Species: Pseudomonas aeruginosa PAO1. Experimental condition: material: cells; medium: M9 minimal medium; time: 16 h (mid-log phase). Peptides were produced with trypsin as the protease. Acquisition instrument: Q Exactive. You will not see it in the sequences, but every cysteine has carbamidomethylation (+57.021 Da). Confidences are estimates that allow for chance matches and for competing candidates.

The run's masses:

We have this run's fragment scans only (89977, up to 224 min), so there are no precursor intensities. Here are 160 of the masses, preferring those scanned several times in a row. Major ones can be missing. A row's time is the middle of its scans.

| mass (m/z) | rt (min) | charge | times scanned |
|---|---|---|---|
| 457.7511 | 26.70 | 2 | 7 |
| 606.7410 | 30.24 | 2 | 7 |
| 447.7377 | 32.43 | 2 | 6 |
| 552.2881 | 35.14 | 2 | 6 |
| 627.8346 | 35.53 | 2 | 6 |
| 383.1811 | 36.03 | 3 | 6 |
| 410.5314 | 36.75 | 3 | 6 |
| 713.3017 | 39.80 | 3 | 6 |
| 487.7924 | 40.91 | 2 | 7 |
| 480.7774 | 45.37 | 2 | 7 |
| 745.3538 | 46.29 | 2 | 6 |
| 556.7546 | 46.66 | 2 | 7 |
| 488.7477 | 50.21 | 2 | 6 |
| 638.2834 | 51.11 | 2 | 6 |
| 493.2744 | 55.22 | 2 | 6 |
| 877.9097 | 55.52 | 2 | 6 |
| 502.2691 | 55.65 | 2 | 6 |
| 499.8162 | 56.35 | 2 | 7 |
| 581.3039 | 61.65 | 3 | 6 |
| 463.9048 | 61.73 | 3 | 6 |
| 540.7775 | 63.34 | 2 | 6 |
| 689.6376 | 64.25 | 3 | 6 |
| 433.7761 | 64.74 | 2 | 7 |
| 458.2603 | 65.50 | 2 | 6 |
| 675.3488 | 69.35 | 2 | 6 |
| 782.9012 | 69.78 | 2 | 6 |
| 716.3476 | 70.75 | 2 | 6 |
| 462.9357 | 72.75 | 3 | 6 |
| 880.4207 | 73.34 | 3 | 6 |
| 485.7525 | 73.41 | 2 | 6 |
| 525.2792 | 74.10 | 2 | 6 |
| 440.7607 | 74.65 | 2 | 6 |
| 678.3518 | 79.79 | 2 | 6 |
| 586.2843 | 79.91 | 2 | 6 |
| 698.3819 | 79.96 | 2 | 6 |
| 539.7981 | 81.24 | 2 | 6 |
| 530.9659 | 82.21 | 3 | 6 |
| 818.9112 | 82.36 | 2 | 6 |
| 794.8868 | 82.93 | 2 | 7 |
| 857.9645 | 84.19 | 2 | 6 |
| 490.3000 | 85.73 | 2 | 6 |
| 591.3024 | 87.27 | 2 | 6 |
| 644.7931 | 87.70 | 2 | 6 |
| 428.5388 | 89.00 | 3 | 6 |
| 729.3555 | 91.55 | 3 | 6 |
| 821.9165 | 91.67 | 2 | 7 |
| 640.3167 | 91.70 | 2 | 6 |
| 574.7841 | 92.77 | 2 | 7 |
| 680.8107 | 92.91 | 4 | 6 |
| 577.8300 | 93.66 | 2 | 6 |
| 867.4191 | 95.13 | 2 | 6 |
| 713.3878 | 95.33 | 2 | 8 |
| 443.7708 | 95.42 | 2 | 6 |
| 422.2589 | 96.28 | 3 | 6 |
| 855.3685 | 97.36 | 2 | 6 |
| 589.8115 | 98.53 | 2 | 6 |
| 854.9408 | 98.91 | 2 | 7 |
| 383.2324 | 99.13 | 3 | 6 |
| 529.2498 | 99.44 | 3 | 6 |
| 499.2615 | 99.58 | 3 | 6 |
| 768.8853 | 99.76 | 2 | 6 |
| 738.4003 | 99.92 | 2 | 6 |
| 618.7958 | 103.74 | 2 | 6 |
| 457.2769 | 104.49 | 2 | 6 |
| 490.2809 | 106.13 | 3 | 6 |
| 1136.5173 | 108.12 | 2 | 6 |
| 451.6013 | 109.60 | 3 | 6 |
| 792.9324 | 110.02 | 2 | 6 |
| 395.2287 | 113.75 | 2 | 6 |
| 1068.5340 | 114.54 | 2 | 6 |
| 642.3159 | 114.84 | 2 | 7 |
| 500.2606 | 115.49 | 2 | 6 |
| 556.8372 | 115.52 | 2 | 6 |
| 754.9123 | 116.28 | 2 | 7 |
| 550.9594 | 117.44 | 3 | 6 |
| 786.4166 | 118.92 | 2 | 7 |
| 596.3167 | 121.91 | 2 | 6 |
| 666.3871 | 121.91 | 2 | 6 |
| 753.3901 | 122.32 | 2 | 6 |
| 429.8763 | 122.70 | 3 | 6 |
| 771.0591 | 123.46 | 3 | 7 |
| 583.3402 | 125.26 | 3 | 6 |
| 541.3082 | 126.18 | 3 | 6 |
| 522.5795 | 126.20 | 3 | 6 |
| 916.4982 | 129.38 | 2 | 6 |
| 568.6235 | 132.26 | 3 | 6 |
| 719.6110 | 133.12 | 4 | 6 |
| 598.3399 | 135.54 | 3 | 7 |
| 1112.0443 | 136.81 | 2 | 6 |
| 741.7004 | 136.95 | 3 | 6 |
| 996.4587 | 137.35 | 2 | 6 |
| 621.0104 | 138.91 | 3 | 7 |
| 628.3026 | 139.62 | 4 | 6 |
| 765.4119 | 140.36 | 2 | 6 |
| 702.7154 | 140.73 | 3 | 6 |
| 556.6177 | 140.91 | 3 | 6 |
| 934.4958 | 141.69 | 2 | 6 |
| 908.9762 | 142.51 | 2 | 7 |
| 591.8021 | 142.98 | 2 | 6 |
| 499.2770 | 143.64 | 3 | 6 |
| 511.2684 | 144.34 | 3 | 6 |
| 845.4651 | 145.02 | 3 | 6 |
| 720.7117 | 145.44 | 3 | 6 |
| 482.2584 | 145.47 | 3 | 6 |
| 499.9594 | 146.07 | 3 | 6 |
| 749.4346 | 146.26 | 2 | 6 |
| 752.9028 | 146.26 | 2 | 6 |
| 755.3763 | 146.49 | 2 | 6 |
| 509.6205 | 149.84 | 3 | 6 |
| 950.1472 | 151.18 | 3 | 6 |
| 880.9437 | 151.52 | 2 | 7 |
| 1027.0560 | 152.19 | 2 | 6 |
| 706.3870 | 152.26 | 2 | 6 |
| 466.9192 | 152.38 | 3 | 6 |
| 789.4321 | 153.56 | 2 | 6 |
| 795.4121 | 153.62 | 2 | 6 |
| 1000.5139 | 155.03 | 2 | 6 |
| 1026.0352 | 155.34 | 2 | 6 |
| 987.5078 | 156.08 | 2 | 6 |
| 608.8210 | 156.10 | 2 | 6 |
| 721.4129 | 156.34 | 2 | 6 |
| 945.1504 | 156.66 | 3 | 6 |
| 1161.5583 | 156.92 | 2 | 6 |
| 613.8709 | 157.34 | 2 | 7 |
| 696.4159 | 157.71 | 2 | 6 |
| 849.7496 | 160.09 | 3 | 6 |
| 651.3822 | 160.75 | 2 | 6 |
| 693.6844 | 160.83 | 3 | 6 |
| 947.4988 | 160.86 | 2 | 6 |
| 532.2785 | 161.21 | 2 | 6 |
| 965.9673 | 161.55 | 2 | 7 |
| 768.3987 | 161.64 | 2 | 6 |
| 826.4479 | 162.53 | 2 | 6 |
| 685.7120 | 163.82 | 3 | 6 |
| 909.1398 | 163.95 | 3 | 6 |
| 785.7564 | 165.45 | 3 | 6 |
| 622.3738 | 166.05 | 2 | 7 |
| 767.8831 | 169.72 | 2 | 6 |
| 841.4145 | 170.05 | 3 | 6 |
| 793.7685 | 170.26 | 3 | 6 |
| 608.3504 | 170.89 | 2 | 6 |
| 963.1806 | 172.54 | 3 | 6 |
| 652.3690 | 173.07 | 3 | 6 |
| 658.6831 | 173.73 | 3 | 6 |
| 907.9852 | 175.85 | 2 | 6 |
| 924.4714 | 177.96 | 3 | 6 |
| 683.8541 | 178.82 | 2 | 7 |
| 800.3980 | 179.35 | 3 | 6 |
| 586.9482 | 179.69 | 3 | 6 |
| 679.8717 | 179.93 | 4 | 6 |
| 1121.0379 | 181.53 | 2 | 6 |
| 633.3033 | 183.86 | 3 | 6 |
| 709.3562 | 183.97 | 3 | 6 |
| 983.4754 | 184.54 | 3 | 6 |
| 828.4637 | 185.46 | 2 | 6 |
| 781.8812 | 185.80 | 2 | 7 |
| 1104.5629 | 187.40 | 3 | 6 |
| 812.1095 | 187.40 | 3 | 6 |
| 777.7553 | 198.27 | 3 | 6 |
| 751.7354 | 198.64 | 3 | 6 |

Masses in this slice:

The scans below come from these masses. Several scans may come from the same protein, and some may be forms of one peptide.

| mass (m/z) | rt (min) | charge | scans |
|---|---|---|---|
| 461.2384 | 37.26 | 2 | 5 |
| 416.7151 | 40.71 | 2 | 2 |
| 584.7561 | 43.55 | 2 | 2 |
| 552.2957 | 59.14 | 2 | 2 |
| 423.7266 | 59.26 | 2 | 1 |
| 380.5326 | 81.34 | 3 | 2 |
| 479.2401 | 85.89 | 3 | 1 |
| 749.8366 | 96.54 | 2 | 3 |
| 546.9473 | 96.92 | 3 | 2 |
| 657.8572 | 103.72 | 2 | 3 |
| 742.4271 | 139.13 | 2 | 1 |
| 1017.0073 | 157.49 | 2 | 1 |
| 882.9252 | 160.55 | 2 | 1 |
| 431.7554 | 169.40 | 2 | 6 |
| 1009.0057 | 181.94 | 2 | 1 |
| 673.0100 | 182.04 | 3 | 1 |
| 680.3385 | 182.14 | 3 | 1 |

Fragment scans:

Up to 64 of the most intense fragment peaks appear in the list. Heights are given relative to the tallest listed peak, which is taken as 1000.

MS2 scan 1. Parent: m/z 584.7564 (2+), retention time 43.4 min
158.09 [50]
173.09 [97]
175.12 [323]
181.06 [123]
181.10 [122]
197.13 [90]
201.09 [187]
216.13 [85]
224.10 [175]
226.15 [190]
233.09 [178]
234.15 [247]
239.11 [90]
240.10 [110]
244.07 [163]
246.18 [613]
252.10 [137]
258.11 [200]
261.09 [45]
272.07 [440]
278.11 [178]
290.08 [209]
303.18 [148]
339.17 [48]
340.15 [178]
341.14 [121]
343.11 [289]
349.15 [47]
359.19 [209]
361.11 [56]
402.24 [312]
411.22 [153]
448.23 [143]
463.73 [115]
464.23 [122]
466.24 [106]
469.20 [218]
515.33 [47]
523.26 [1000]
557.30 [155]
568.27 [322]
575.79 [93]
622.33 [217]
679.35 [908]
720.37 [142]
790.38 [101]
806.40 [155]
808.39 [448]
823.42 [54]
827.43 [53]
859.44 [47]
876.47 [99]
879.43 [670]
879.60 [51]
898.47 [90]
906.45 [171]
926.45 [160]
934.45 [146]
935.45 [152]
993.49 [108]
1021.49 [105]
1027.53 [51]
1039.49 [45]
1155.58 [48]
Matched peaks:
y1 +R	175.12
y4 +GYA	466.24
y5 +G	523.26
y6 +V	622.33
y7 +G	679.35
y8 +E	808.39
y9 +A	879.43
b2 +EC	290.08
b3 +A	361.11
y1-17	158.09
y4-18	448.23
y8-18	790.38
b2-18	272.07
b3-18	343.11
internal AE-28	173.09
internal AE	201.09
internal AEG-18	240.10
internal AEG	258.11
internal GGY	278.11
internal GGYA	349.15
Candidate sequences:
1) ECAEGVGGYAR | 99%
From: NAD(P) transhydrogenase subunit alpha part 1 (pntAA, Q14T74)

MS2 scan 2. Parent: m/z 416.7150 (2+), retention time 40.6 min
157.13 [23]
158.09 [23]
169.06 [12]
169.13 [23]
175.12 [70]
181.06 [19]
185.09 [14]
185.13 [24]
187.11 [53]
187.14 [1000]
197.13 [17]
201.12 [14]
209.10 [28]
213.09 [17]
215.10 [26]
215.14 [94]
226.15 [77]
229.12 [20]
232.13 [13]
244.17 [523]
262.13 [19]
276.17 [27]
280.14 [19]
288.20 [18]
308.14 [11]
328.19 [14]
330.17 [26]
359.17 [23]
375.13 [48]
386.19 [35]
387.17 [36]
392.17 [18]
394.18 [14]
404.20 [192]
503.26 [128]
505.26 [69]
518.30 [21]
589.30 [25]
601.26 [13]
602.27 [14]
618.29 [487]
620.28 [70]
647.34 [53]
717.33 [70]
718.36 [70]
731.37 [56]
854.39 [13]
Matched peaks:
y2 +PK	244.17
y3 +C	404.20
y4 +V	503.26
y5 +D	618.29
y6 +L	731.37
b2 +TL	215.14
b3 +D	330.17
y2-18	226.15
y3-18	386.19
y3-17	387.17
y5-17	601.26
b2-18	197.13
a2	187.14
internal DV-28	187.11
internal LD-28	201.12
internal DV	215.10
internal LD	229.12
internal LDV	328.19
internal DVC	375.13
Candidate sequences:
1) TLDVCPK | 99%
From: Acetyl-coenzyme A carboxylase carboxyl transferase subunit beta (accD, Q9HZA7)
Apparently also in the isolation window: EDVGQHAAHPDLCGR (4+), giving y1 175.12, y3 392.17, y4 505.26, y5 620.28, y6 717.33, y7 854.39

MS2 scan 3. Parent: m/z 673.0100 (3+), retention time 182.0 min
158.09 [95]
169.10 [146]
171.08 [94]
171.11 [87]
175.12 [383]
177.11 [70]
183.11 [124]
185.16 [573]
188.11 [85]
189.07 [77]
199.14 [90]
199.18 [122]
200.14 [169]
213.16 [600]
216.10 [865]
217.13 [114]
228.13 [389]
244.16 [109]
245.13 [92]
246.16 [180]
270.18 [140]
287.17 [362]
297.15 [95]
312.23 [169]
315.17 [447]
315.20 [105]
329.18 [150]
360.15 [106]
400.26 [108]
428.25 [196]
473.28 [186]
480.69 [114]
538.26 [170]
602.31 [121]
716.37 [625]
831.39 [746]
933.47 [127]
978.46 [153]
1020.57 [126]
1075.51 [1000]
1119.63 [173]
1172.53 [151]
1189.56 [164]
Matched peaks:
y1 +R	175.12
y2 +A	246.16
y4 +NI	473.28
y6 +NE	716.37
y7 +D	831.39
y8 +F	978.46
y9 +P	1075.51
y9^2	538.26
y10 +N	1189.56
b3 +SGA	216.10
b4 +V	315.17
b5 +L	428.25
y1-17	158.09
y10-17	1172.53
b4-18	297.15
a3	188.11
a4	287.17
a5	400.26
internal AV	171.11
internal VL-28	185.16
internal GM	189.07
internal LN-28	200.14
internal VL	213.16
internal ML-28	217.13
internal LN	228.13
internal ML	245.13
internal LVG	270.18
internal VLV	312.23
internal PFD	360.15
Candidate sequences:
1) SGAVLVGMLNPFDNENIAR | 99%
From: NAD(P) transhydrogenase subunit alpha part 1 (pntAA, Q14T74)

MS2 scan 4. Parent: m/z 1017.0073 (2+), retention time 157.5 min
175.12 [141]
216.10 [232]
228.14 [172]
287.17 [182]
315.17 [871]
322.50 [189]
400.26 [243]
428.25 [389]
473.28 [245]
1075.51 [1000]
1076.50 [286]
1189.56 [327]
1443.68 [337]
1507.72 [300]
Compared with scan 3, this peptide measures about 15.99 Da heavier. Recurring here: that scan's b3, b4, b5, y1, y4, y9 and y10.
Matched peaks:
y1 +R	175.12
y4 +NIA	473.28
y9	1075.51
y10 +N	1189.56
b3 +SGA	216.10
b4 +V	315.17
b5 +L	428.25
a4	287.17
a5	400.26
internal LN	228.14
Candidate sequences:
1) SGAVLVGM(ox)LNPFDNENIAR | 90%
From: NAD(P) transhydrogenase subunit alpha part 1 (pntAA, Q14T74)

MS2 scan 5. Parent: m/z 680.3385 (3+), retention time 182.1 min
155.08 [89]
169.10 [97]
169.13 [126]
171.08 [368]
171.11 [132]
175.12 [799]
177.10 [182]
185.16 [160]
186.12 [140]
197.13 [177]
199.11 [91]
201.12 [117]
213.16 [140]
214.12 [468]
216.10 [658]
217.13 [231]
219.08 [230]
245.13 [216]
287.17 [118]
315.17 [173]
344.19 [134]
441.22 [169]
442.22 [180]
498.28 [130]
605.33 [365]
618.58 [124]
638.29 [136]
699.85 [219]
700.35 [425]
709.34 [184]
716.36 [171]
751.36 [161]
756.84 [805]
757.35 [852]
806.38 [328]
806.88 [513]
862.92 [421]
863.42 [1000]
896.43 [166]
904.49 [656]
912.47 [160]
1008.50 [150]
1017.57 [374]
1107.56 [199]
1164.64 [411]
Matched peaks:
y1 +R	175.12
y6	716.36
y13^2	756.84
y14^2 +V	806.38
y15^2 +L	862.92
b3 +SGA	216.10
b4 +V	315.17
a4	287.17
y13^2 iso1	757.35
y14^2 iso1	806.88
Candidate sequences:
1) SGAVLVGMLNPFDNENIAR with a sodium ion in place of a proton (+21.982 Da) (unlocalised) | 40%
From: NAD(P) transhydrogenase subunit alpha part 1 (pntAA, Q14T74), if the peptide is right

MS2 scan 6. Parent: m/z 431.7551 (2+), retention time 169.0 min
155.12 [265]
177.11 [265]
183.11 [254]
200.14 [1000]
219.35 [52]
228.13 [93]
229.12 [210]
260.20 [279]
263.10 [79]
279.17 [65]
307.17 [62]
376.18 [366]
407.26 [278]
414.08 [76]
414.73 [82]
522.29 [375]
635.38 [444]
Matched peaks:
y2 +LK	260.20
y3 +F	407.26
y4 +D	522.29
y5 +L	635.38
b2 +NI	228.13
a2	200.14
internal LD	229.12
internal DF	263.10
internal LDF	376.18
Candidate sequences:
1) NILDFLK | 80%
2) NLLDFLK | 20%
Leucine and isoleucine cannot be told apart here.
From: NAD(P) transhydrogenase subunit alpha part 1 (pntAA, Q14T74)

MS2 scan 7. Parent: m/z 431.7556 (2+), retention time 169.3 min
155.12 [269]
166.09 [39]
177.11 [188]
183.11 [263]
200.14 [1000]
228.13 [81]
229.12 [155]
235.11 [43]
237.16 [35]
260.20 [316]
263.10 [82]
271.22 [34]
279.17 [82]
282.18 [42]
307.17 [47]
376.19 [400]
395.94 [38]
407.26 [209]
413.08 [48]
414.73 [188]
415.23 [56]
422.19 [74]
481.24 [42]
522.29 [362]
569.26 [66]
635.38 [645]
Matched peaks:
y2 +LK	260.20
y3 +F	407.26
y4 +D	522.29
y5 +L	635.38
b2 +NI	228.13
a2	200.14
internal LD	229.12
internal DF-28	235.11
internal DF	263.10
internal LDF	376.19
Candidate sequences:
1) NILDFLK | 75%
2) NLLDFLK | 20%
Leucine and isoleucine cannot be told apart here.
From: NAD(P) transhydrogenase subunit alpha part 1 (pntAA, Q14T74)

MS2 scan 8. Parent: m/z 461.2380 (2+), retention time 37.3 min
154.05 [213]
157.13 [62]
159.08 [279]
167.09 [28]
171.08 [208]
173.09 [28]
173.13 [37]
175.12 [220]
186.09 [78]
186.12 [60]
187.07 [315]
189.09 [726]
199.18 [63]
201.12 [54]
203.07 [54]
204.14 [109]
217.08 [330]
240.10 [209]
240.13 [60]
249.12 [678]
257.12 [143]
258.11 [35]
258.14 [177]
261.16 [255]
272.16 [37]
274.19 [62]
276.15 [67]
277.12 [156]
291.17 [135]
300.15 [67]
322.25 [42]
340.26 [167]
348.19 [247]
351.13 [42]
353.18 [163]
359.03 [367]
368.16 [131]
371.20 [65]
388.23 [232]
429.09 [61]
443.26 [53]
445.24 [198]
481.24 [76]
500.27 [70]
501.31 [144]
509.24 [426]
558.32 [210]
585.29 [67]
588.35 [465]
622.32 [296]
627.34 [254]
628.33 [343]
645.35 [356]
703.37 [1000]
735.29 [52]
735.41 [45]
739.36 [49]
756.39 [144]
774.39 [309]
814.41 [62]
Matched peaks:
y2 +GK	204.14
y3 +S	291.17
y5 +AM(ox)	509.24
y6 +I	622.32
y7 +L	735.41
b2 +DA	187.07
b3 +L	300.15
y2-18	186.12
y5-64	445.24
y6-64	558.32
a2	159.08
a3	272.16
Candidate sequences:
1) DALIAM(ox)SGK | 98%
From: Acetyl-coenzyme A carboxylase carboxyl transferase subunit beta (accD, Q9HZA7)

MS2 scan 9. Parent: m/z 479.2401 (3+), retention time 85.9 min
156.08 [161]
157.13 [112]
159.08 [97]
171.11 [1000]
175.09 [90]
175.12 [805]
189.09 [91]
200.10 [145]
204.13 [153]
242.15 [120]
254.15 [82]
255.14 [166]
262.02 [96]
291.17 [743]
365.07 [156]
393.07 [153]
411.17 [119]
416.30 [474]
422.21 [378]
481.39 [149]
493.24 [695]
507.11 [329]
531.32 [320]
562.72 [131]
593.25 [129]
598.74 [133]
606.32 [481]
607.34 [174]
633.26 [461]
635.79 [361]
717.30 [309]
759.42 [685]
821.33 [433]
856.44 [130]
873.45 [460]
Matched peaks:
y2 +GK	204.13
y3 +S	291.17
y4 +M	422.21
y5 +A	493.24
y6 +I	606.32
b7	717.30
a2	189.09
Candidate sequences:
1) DTGEKDALIAMSGK | 90%
From: Acetyl-coenzyme A carboxylase carboxyl transferase subunit beta (accD, Q9HZA7)

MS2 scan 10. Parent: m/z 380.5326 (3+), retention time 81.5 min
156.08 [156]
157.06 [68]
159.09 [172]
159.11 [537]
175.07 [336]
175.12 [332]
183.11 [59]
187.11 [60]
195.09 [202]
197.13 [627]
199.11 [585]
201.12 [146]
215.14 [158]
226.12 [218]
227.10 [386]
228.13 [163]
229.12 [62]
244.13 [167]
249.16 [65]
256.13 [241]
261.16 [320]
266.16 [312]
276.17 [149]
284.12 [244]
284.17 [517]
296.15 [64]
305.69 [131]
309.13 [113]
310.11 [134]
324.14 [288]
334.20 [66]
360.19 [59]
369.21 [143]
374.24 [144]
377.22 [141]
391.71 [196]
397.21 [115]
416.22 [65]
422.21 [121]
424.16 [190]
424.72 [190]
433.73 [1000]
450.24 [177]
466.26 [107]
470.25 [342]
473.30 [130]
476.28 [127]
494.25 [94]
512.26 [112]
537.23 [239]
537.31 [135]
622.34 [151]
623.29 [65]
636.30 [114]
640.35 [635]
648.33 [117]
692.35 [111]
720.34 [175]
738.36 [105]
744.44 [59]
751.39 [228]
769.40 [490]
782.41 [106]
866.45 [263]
Matched peaks:
y2 +HK	284.17
y3 +W	470.25
y5 +GL	640.35
y6 +E	769.40
y7 +P	866.45
y7^2	433.73
b2 +SS	175.07
y2-18	266.16
y6-18	751.39
y7-18^2	424.72
b2-18	157.06
b3-18	256.13
internal PEG	284.12
internal PEGL	397.21
internal GLWH	494.25
immonium W	159.09
Candidate sequences:
1) SSVPEGLWHK | 99%
From: Acetyl-coenzyme A carboxylase carboxyl transferase subunit beta (accD, Q9HZA7)

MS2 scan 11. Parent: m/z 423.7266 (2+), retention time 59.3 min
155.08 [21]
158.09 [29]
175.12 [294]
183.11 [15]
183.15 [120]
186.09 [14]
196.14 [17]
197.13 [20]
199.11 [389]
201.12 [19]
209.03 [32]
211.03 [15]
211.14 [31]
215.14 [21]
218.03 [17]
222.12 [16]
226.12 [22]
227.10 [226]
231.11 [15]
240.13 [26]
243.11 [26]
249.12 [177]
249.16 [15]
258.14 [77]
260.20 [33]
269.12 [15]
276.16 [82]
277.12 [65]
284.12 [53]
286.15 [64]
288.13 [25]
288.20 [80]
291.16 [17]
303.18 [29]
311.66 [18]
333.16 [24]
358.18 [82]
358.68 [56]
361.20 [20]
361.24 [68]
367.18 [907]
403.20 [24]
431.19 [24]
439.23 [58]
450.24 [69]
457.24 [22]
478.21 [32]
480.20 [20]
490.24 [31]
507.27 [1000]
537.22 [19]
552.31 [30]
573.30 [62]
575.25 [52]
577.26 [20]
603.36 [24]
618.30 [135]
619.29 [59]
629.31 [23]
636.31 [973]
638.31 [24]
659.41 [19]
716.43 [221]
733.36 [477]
Matched peaks:
y1 +R	175.12
y2 +Q	303.18
y3 +F	450.24
y4 +G	507.27
y5 +E	636.31
y6 +P	733.36
y6^2	367.18
b2 +LP	211.14
y1-17	158.09
y2-17	286.15
y4-17	490.24
y5-18	618.30
y6-18^2	358.18
y6-17^2	358.68
a2	183.15
internal PE-28	199.11
internal PE	227.10
internal PEG	284.12
internal GFQ	333.16
internal PEGF	431.19
Candidate sequences:
1) LPEGFQR | 99%
From: Acetyl-coenzyme A carboxylase carboxyl transferase subunit beta (accD, Q9HZA7)

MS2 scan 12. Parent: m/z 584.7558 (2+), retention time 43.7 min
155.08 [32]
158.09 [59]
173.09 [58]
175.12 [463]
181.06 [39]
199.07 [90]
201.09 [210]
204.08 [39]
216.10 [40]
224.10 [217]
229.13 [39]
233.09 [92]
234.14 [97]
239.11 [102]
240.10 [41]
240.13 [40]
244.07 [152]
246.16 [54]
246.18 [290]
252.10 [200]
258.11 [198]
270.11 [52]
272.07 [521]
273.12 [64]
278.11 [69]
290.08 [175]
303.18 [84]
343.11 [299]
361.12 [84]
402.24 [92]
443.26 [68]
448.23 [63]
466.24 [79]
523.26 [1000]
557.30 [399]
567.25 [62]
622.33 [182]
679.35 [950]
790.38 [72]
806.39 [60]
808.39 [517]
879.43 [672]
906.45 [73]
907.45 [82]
The same precursor as scan 1 and at about the same time. The peaks in common include scan 1's b3, y1, y4, y5, y6, y7, y8 and y9.
Matched peaks:
y1 +R	175.12
y2 +A	246.16
y4 +GY	466.24
y5 +G	523.26
y6 +V	622.33
y7 +G	679.35
y8 +E	808.39
y9 +A	879.43
b2 +EC	290.08
b3 +A	361.12
y1-17	158.09
y2-17	229.13
y4-18	448.23
y8-18	790.38
b2-18	272.07
b3-18	343.11
internal AE-28	173.09
internal AE	201.09
internal AEG-18	240.10
internal AEG	258.11
internal GGY	278.11
Candidate sequences:
1) ECAEGVGGYAR | 99%
From: NAD(P) transhydrogenase subunit alpha part 1 (pntAA, Q14T74)

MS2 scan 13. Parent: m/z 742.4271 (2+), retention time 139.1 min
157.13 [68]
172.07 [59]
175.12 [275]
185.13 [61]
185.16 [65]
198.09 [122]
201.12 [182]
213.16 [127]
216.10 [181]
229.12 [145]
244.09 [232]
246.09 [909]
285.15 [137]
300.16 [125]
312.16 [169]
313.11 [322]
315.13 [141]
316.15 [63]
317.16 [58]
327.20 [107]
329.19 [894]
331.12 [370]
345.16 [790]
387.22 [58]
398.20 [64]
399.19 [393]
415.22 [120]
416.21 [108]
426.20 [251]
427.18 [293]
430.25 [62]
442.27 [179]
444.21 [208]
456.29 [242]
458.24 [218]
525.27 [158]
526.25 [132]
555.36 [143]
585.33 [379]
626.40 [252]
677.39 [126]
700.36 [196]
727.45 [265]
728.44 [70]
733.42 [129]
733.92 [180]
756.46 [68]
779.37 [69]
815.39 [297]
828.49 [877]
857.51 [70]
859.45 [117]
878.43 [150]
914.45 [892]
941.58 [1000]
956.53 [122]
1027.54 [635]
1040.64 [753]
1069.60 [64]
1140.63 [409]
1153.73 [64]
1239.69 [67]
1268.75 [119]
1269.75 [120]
Matched peaks:
y1 +R	175.12
y3 +PG	329.19
y4 +I	442.27
y5 +L	555.36
y6 +A	626.40
y7 +T	727.45
y8 +T	828.49
y9 +I	941.58
y10 +V	1040.64
y11 +I	1153.73
y12 +D	1268.75
b2 +QS	216.10
b3 +D	331.12
b4 +I	444.21
y3-17	312.16
b2-18	198.09
b3-18	313.11
b4-18	426.20
b4-17	427.18
b5-18	525.27
b5-17	526.25
a4	416.21
prec-18^2	733.42
prec-17^2	733.92
internal AL-28	157.13
internal AL	185.13
internal IV-28	185.16
internal DI-28	201.12
internal IV	213.16
internal DI	229.12
internal SDI	316.15
internal ITTA	387.22
y12 iso1	1269.75
Candidate sequences:
1) QSDIVITTALIPGR | 99%
From: NAD(P) transhydrogenase subunit alpha part 1 (pntAA, Q14T74)

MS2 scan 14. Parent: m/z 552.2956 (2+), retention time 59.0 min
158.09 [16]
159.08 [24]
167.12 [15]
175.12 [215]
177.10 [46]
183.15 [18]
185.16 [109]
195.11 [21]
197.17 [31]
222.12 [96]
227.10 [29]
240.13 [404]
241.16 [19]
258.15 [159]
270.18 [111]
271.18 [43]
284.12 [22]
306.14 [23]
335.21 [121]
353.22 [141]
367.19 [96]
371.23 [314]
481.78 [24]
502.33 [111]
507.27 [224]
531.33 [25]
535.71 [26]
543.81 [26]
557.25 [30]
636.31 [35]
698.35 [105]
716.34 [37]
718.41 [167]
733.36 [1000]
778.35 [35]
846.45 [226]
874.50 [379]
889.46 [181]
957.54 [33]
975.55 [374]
Against scan 11, the neutral mass is about 257.14 Da heavier. Recurring here: that scan's y1, y4, y5, y6 and y6^2.
Matched peaks:
y1 +R	175.12
y4 +GFQ	507.27
y5 +E	636.31
y6 +P	733.36
y6^2	367.19
y7 +L	846.45
b2 +EK	258.15
b3 +L	371.23
y1-17	158.09
y6-17	716.34
b2-18	240.13
b3-18	353.22
internal PE	227.10
internal PEG	284.12
Candidate sequences:
1) EKLPEGFQR | 99%
From: Acetyl-coenzyme A carboxylase carboxyl transferase subunit beta (accD, Q9HZA7)
Apparently also in the isolation window: KTGVTDTILR (2+), giving y4 502.33, y6 718.41, y8 874.50, y9 975.55

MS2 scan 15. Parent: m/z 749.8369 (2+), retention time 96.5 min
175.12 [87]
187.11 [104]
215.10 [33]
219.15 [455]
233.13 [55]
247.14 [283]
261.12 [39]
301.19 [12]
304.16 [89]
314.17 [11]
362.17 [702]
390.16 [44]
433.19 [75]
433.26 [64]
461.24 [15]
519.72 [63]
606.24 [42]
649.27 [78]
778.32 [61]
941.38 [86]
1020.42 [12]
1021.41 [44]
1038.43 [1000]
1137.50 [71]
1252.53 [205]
Matched peaks:
y1 +R	175.12
y2 +E	304.16
y5 +TDE	649.27
y6 +E	778.32
y7 +Y	941.38
y8 +P	1038.43
y8^2	519.72
y9 +V	1137.50
y10 +D	1252.53
b2 +FV	247.14
b3 +D	362.17
b4 +V	461.24
y8-18	1020.42
y8-17	1021.41
a2	219.15
internal VD-28	187.11
internal VD	215.10
internal PY-28	233.13
internal PY	261.12
internal VDV	314.17
internal PYE	390.16
internal PYETD	606.24
Candidate sequences:
1) FVDVPYETDEER | 99%
From: NAD(P) transhydrogenase subunit alpha part 1 (pntAA, Q14T74)

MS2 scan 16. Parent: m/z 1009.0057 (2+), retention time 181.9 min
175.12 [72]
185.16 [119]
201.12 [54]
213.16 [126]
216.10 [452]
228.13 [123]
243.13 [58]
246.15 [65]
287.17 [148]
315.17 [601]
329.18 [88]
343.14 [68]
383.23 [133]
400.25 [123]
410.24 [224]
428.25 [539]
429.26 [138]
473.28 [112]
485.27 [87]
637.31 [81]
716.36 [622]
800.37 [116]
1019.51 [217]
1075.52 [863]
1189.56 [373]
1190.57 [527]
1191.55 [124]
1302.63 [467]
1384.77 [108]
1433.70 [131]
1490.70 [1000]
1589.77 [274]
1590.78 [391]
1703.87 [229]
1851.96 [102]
The same neutral mass as scan 3, in a different charge state and at about the same time. The peaks in common include that scan's b4, b5, y1, y2, y4, y6, y9 and y10.
Matched peaks:
y1 +R	175.12
y2 +A	246.15
y4 +NI	473.28
y6 +NE	716.36
y9 +PFD	1075.52
y10 +N	1189.56
y11 +L	1302.63
y12 +M	1433.70
y13 +G	1490.70
y14 +V	1589.77
b3 +SGA	216.10
b4 +V	315.17
b5 +L	428.25
b5-18	410.24
a4	287.17
a5	400.25
internal VL-28	185.16
internal VL	213.16
internal LN	228.13
y10 iso1	1190.57
y14 iso1	1590.78
Candidate sequences:
1) SGAVLVGMLNPFDNENIAR | 90%
From: NAD(P) transhydrogenase subunit alpha part 1 (pntAA, Q14T74)

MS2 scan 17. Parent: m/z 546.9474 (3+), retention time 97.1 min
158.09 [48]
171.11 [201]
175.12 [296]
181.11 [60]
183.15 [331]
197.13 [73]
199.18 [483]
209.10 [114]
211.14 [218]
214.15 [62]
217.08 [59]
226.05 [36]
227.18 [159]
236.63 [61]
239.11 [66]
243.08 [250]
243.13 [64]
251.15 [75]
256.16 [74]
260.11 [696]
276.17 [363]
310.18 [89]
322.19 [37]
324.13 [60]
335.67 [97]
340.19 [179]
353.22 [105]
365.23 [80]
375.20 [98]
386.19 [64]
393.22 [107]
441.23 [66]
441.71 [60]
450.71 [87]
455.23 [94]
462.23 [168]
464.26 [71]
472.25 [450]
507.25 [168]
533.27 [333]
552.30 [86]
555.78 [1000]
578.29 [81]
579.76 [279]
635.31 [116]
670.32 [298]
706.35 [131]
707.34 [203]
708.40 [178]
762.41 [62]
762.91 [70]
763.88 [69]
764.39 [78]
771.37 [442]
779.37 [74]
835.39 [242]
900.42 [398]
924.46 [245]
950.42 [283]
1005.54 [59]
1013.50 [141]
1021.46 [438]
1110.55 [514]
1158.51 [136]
Matched peaks:
y1 +R	175.12
y2 +T	276.17
y4 +GE	462.23
y5 +A	533.27
y6 +H	670.32
y6^2	335.67
y7 +T	771.37
y7^2	386.19
y8 +E	900.42
y8^2	450.71
y9 +L	1013.50
y9^2	507.25
y10 +P	1110.55
y10^2	555.78
b2 +MQ	260.11
y1-17	158.09
y8-18^2	441.71
b2-17	243.08
internal IG	171.11
internal HA-28	181.11
internal PL-28	183.15
internal VP	197.13
internal HA	209.10
internal PL	211.14
internal TH	239.11
internal LE	243.13
internal PLE	340.19
internal PLET	441.23
internal PLETH	578.29
Candidate sequences:
1) MQIGVPLETHAGETR | 99%
From: NAD(P) transhydrogenase subunit alpha part 1 (pntAA, Q14T74)

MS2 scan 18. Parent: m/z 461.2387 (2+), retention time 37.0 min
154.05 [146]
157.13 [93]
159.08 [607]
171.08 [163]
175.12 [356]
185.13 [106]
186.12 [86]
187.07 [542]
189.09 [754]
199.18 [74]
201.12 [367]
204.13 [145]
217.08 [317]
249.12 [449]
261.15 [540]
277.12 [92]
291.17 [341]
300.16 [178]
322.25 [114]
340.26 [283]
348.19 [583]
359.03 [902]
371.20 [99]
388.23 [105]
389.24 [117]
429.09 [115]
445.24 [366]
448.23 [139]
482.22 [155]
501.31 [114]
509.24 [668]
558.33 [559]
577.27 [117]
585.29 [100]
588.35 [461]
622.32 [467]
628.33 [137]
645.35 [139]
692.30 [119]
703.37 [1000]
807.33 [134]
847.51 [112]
Same precursor as scan 8 and at about the same time. The peaks in common include that scan's b2, b3, y2, y3, y5 and y6.
Matched peaks:
y2 +GK	204.13
y3 +S	291.17
y5 +AM(ox)	509.24
y6 +I	622.32
b2 +DA	187.07
b3 +L	300.16
y2-18	186.12
y5-64	445.24
y6-64	558.33
a2	159.08
Candidate sequences:
1) DALIAM(ox)SGK | 99%
From: Acetyl-coenzyme A carboxylase carboxyl transferase subunit beta (accD, Q9HZA7)

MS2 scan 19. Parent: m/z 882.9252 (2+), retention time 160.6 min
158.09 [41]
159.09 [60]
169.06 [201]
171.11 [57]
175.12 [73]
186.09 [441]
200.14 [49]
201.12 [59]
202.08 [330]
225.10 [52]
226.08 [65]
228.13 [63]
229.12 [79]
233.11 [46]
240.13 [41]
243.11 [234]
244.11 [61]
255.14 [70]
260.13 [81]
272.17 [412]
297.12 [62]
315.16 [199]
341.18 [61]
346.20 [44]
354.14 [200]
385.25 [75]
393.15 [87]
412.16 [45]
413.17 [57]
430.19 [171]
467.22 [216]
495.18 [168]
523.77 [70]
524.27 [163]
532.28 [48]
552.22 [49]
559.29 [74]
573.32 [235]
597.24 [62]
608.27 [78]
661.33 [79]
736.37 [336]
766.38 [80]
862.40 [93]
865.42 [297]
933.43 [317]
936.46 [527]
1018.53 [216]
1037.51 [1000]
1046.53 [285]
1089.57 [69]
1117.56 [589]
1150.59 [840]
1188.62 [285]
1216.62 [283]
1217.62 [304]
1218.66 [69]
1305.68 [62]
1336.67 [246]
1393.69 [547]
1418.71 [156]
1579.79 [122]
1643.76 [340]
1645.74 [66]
Matched peaks:
y1 +R	175.12
y2 +P	272.17
y3 +L	385.25
y5 +GM	573.32
y6 +Y	736.37
y7 +E	865.42
y8 +A	936.46
y9 +T	1037.51
y10 +L	1150.59
y11 +W	1336.67
y12 +G	1393.69
b2 +GQ	186.09
b3 +G	243.11
y2-17	255.14
b2-17	169.06
b3-18	225.10
b3-17	226.08
b4-17	354.14
b6-17	597.24
a2	158.09
internal GW	244.11
immonium W	159.09
Candidate sequences:
1) GQGQGWLTAEYGMLPR via the M+1 peak | 90%
From: Ribonuclease PH (rph, P50597)
Apparently also in the isolation window: RDFIESNALAVSNLDV (2+), giving y2 233.11, b4 532.28, b5 661.33, b7 862.40, b8 933.43, b9 1046.53, b10 1117.56, b11 1216.62

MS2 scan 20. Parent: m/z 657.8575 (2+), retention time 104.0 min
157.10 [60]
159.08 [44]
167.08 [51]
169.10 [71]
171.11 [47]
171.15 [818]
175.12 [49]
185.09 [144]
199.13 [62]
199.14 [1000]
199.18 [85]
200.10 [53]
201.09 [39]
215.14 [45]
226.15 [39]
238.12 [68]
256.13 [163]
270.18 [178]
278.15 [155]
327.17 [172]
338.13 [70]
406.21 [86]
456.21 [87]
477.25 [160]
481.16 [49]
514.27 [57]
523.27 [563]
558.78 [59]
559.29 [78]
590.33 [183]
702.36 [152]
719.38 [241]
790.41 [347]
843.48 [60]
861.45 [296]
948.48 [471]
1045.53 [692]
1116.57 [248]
Matched peaks:
y2 +MK	278.15
y3 +Q	406.21
y4 +A	477.25
y5 +L	590.33
y6 +E	719.38
y7 +A	790.41
y8 +A	861.45
y9 +S	948.48
y10 +P	1045.53
y10^2	523.27
y11 +A	1116.57
y11^2	558.78
b2 +VV	199.14
b3 +A	270.18
y10-18^2	514.27
a2	171.15
internal PS-28	157.10
internal SA	159.08
internal PS-18	167.08
internal AP	169.10
internal VA	171.11
internal PS	185.09
internal AQ	200.10
internal AE	201.09
internal APS-18	238.12
internal APS	256.13
internal APSA	327.17
internal PSAAE	456.21
y11^2 iso1	559.29
Candidate sequences:
1) VVAPSAAELAQMK | 99%
From: NAD(P) transhydrogenase subunit alpha part 1 (pntAA, Q14T74)

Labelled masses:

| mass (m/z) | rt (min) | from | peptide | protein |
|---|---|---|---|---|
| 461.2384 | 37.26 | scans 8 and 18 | DALIAM(ox)SGK | accD |
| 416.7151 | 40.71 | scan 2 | TLDVCPK | accD |
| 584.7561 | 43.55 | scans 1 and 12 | ECAEGVGGYAR | pntAA |
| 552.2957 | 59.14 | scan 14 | EKLPEGFQR | accD |
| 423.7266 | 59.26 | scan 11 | LPEGFQR | accD |
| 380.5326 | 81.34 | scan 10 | SSVPEGLWHK | accD |
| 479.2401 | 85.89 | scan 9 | DTGEKDALIAMSGK | accD |
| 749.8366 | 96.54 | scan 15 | FVDVPYETDEER | pntAA |
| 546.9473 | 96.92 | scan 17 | MQIGVPLETHAGETR | pntAA |
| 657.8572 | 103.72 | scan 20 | VVAPSAAELAQMK | pntAA |
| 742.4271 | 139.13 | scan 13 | QSDIVITTALIPGR | pntAA |
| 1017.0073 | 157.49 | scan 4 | SGAVLVGM(ox)LNPFDNENIAR | pntAA |
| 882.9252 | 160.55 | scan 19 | GQGQGWLTAEYGMLPR via the M+1 peak | rph |
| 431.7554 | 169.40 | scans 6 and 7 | NILDFLK (I or L uncertain) | pntAA |
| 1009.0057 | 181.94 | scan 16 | SGAVLVGMLNPFDNENIAR | pntAA |
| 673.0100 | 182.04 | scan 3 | SGAVLVGMLNPFDNENIAR | pntAA |
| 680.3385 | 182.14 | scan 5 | SGAVLVGMLNPFDNENIAR and a sodium ion in place of a proton (+21.982 Da), position not fixed by the fragments (only a guess) | pntAA, if the peptide is right |

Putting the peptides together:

- Scans 1, 3, 4, 6, 7, 12, 13, 15, 16, 17 and 20: 7 peptides of NAD(P) transhydrogenase subunit alpha part 1 (pntAA, Q14T74). These scans cover residues 1-15, 72-103, 210-232, 252-265 and 333-339 of its 372 residues. Scan 5 may belong here too.
- Scans 2, 8, 9, 10, 11, 14 and 18: 6 peptides of Acetyl-coenzyme A carboxylase carboxyl transferase subunit beta (accD, Q9HZA7). These scans cover residues 21-30, 46-52, 105-118 and 243-251 of its 290 residues.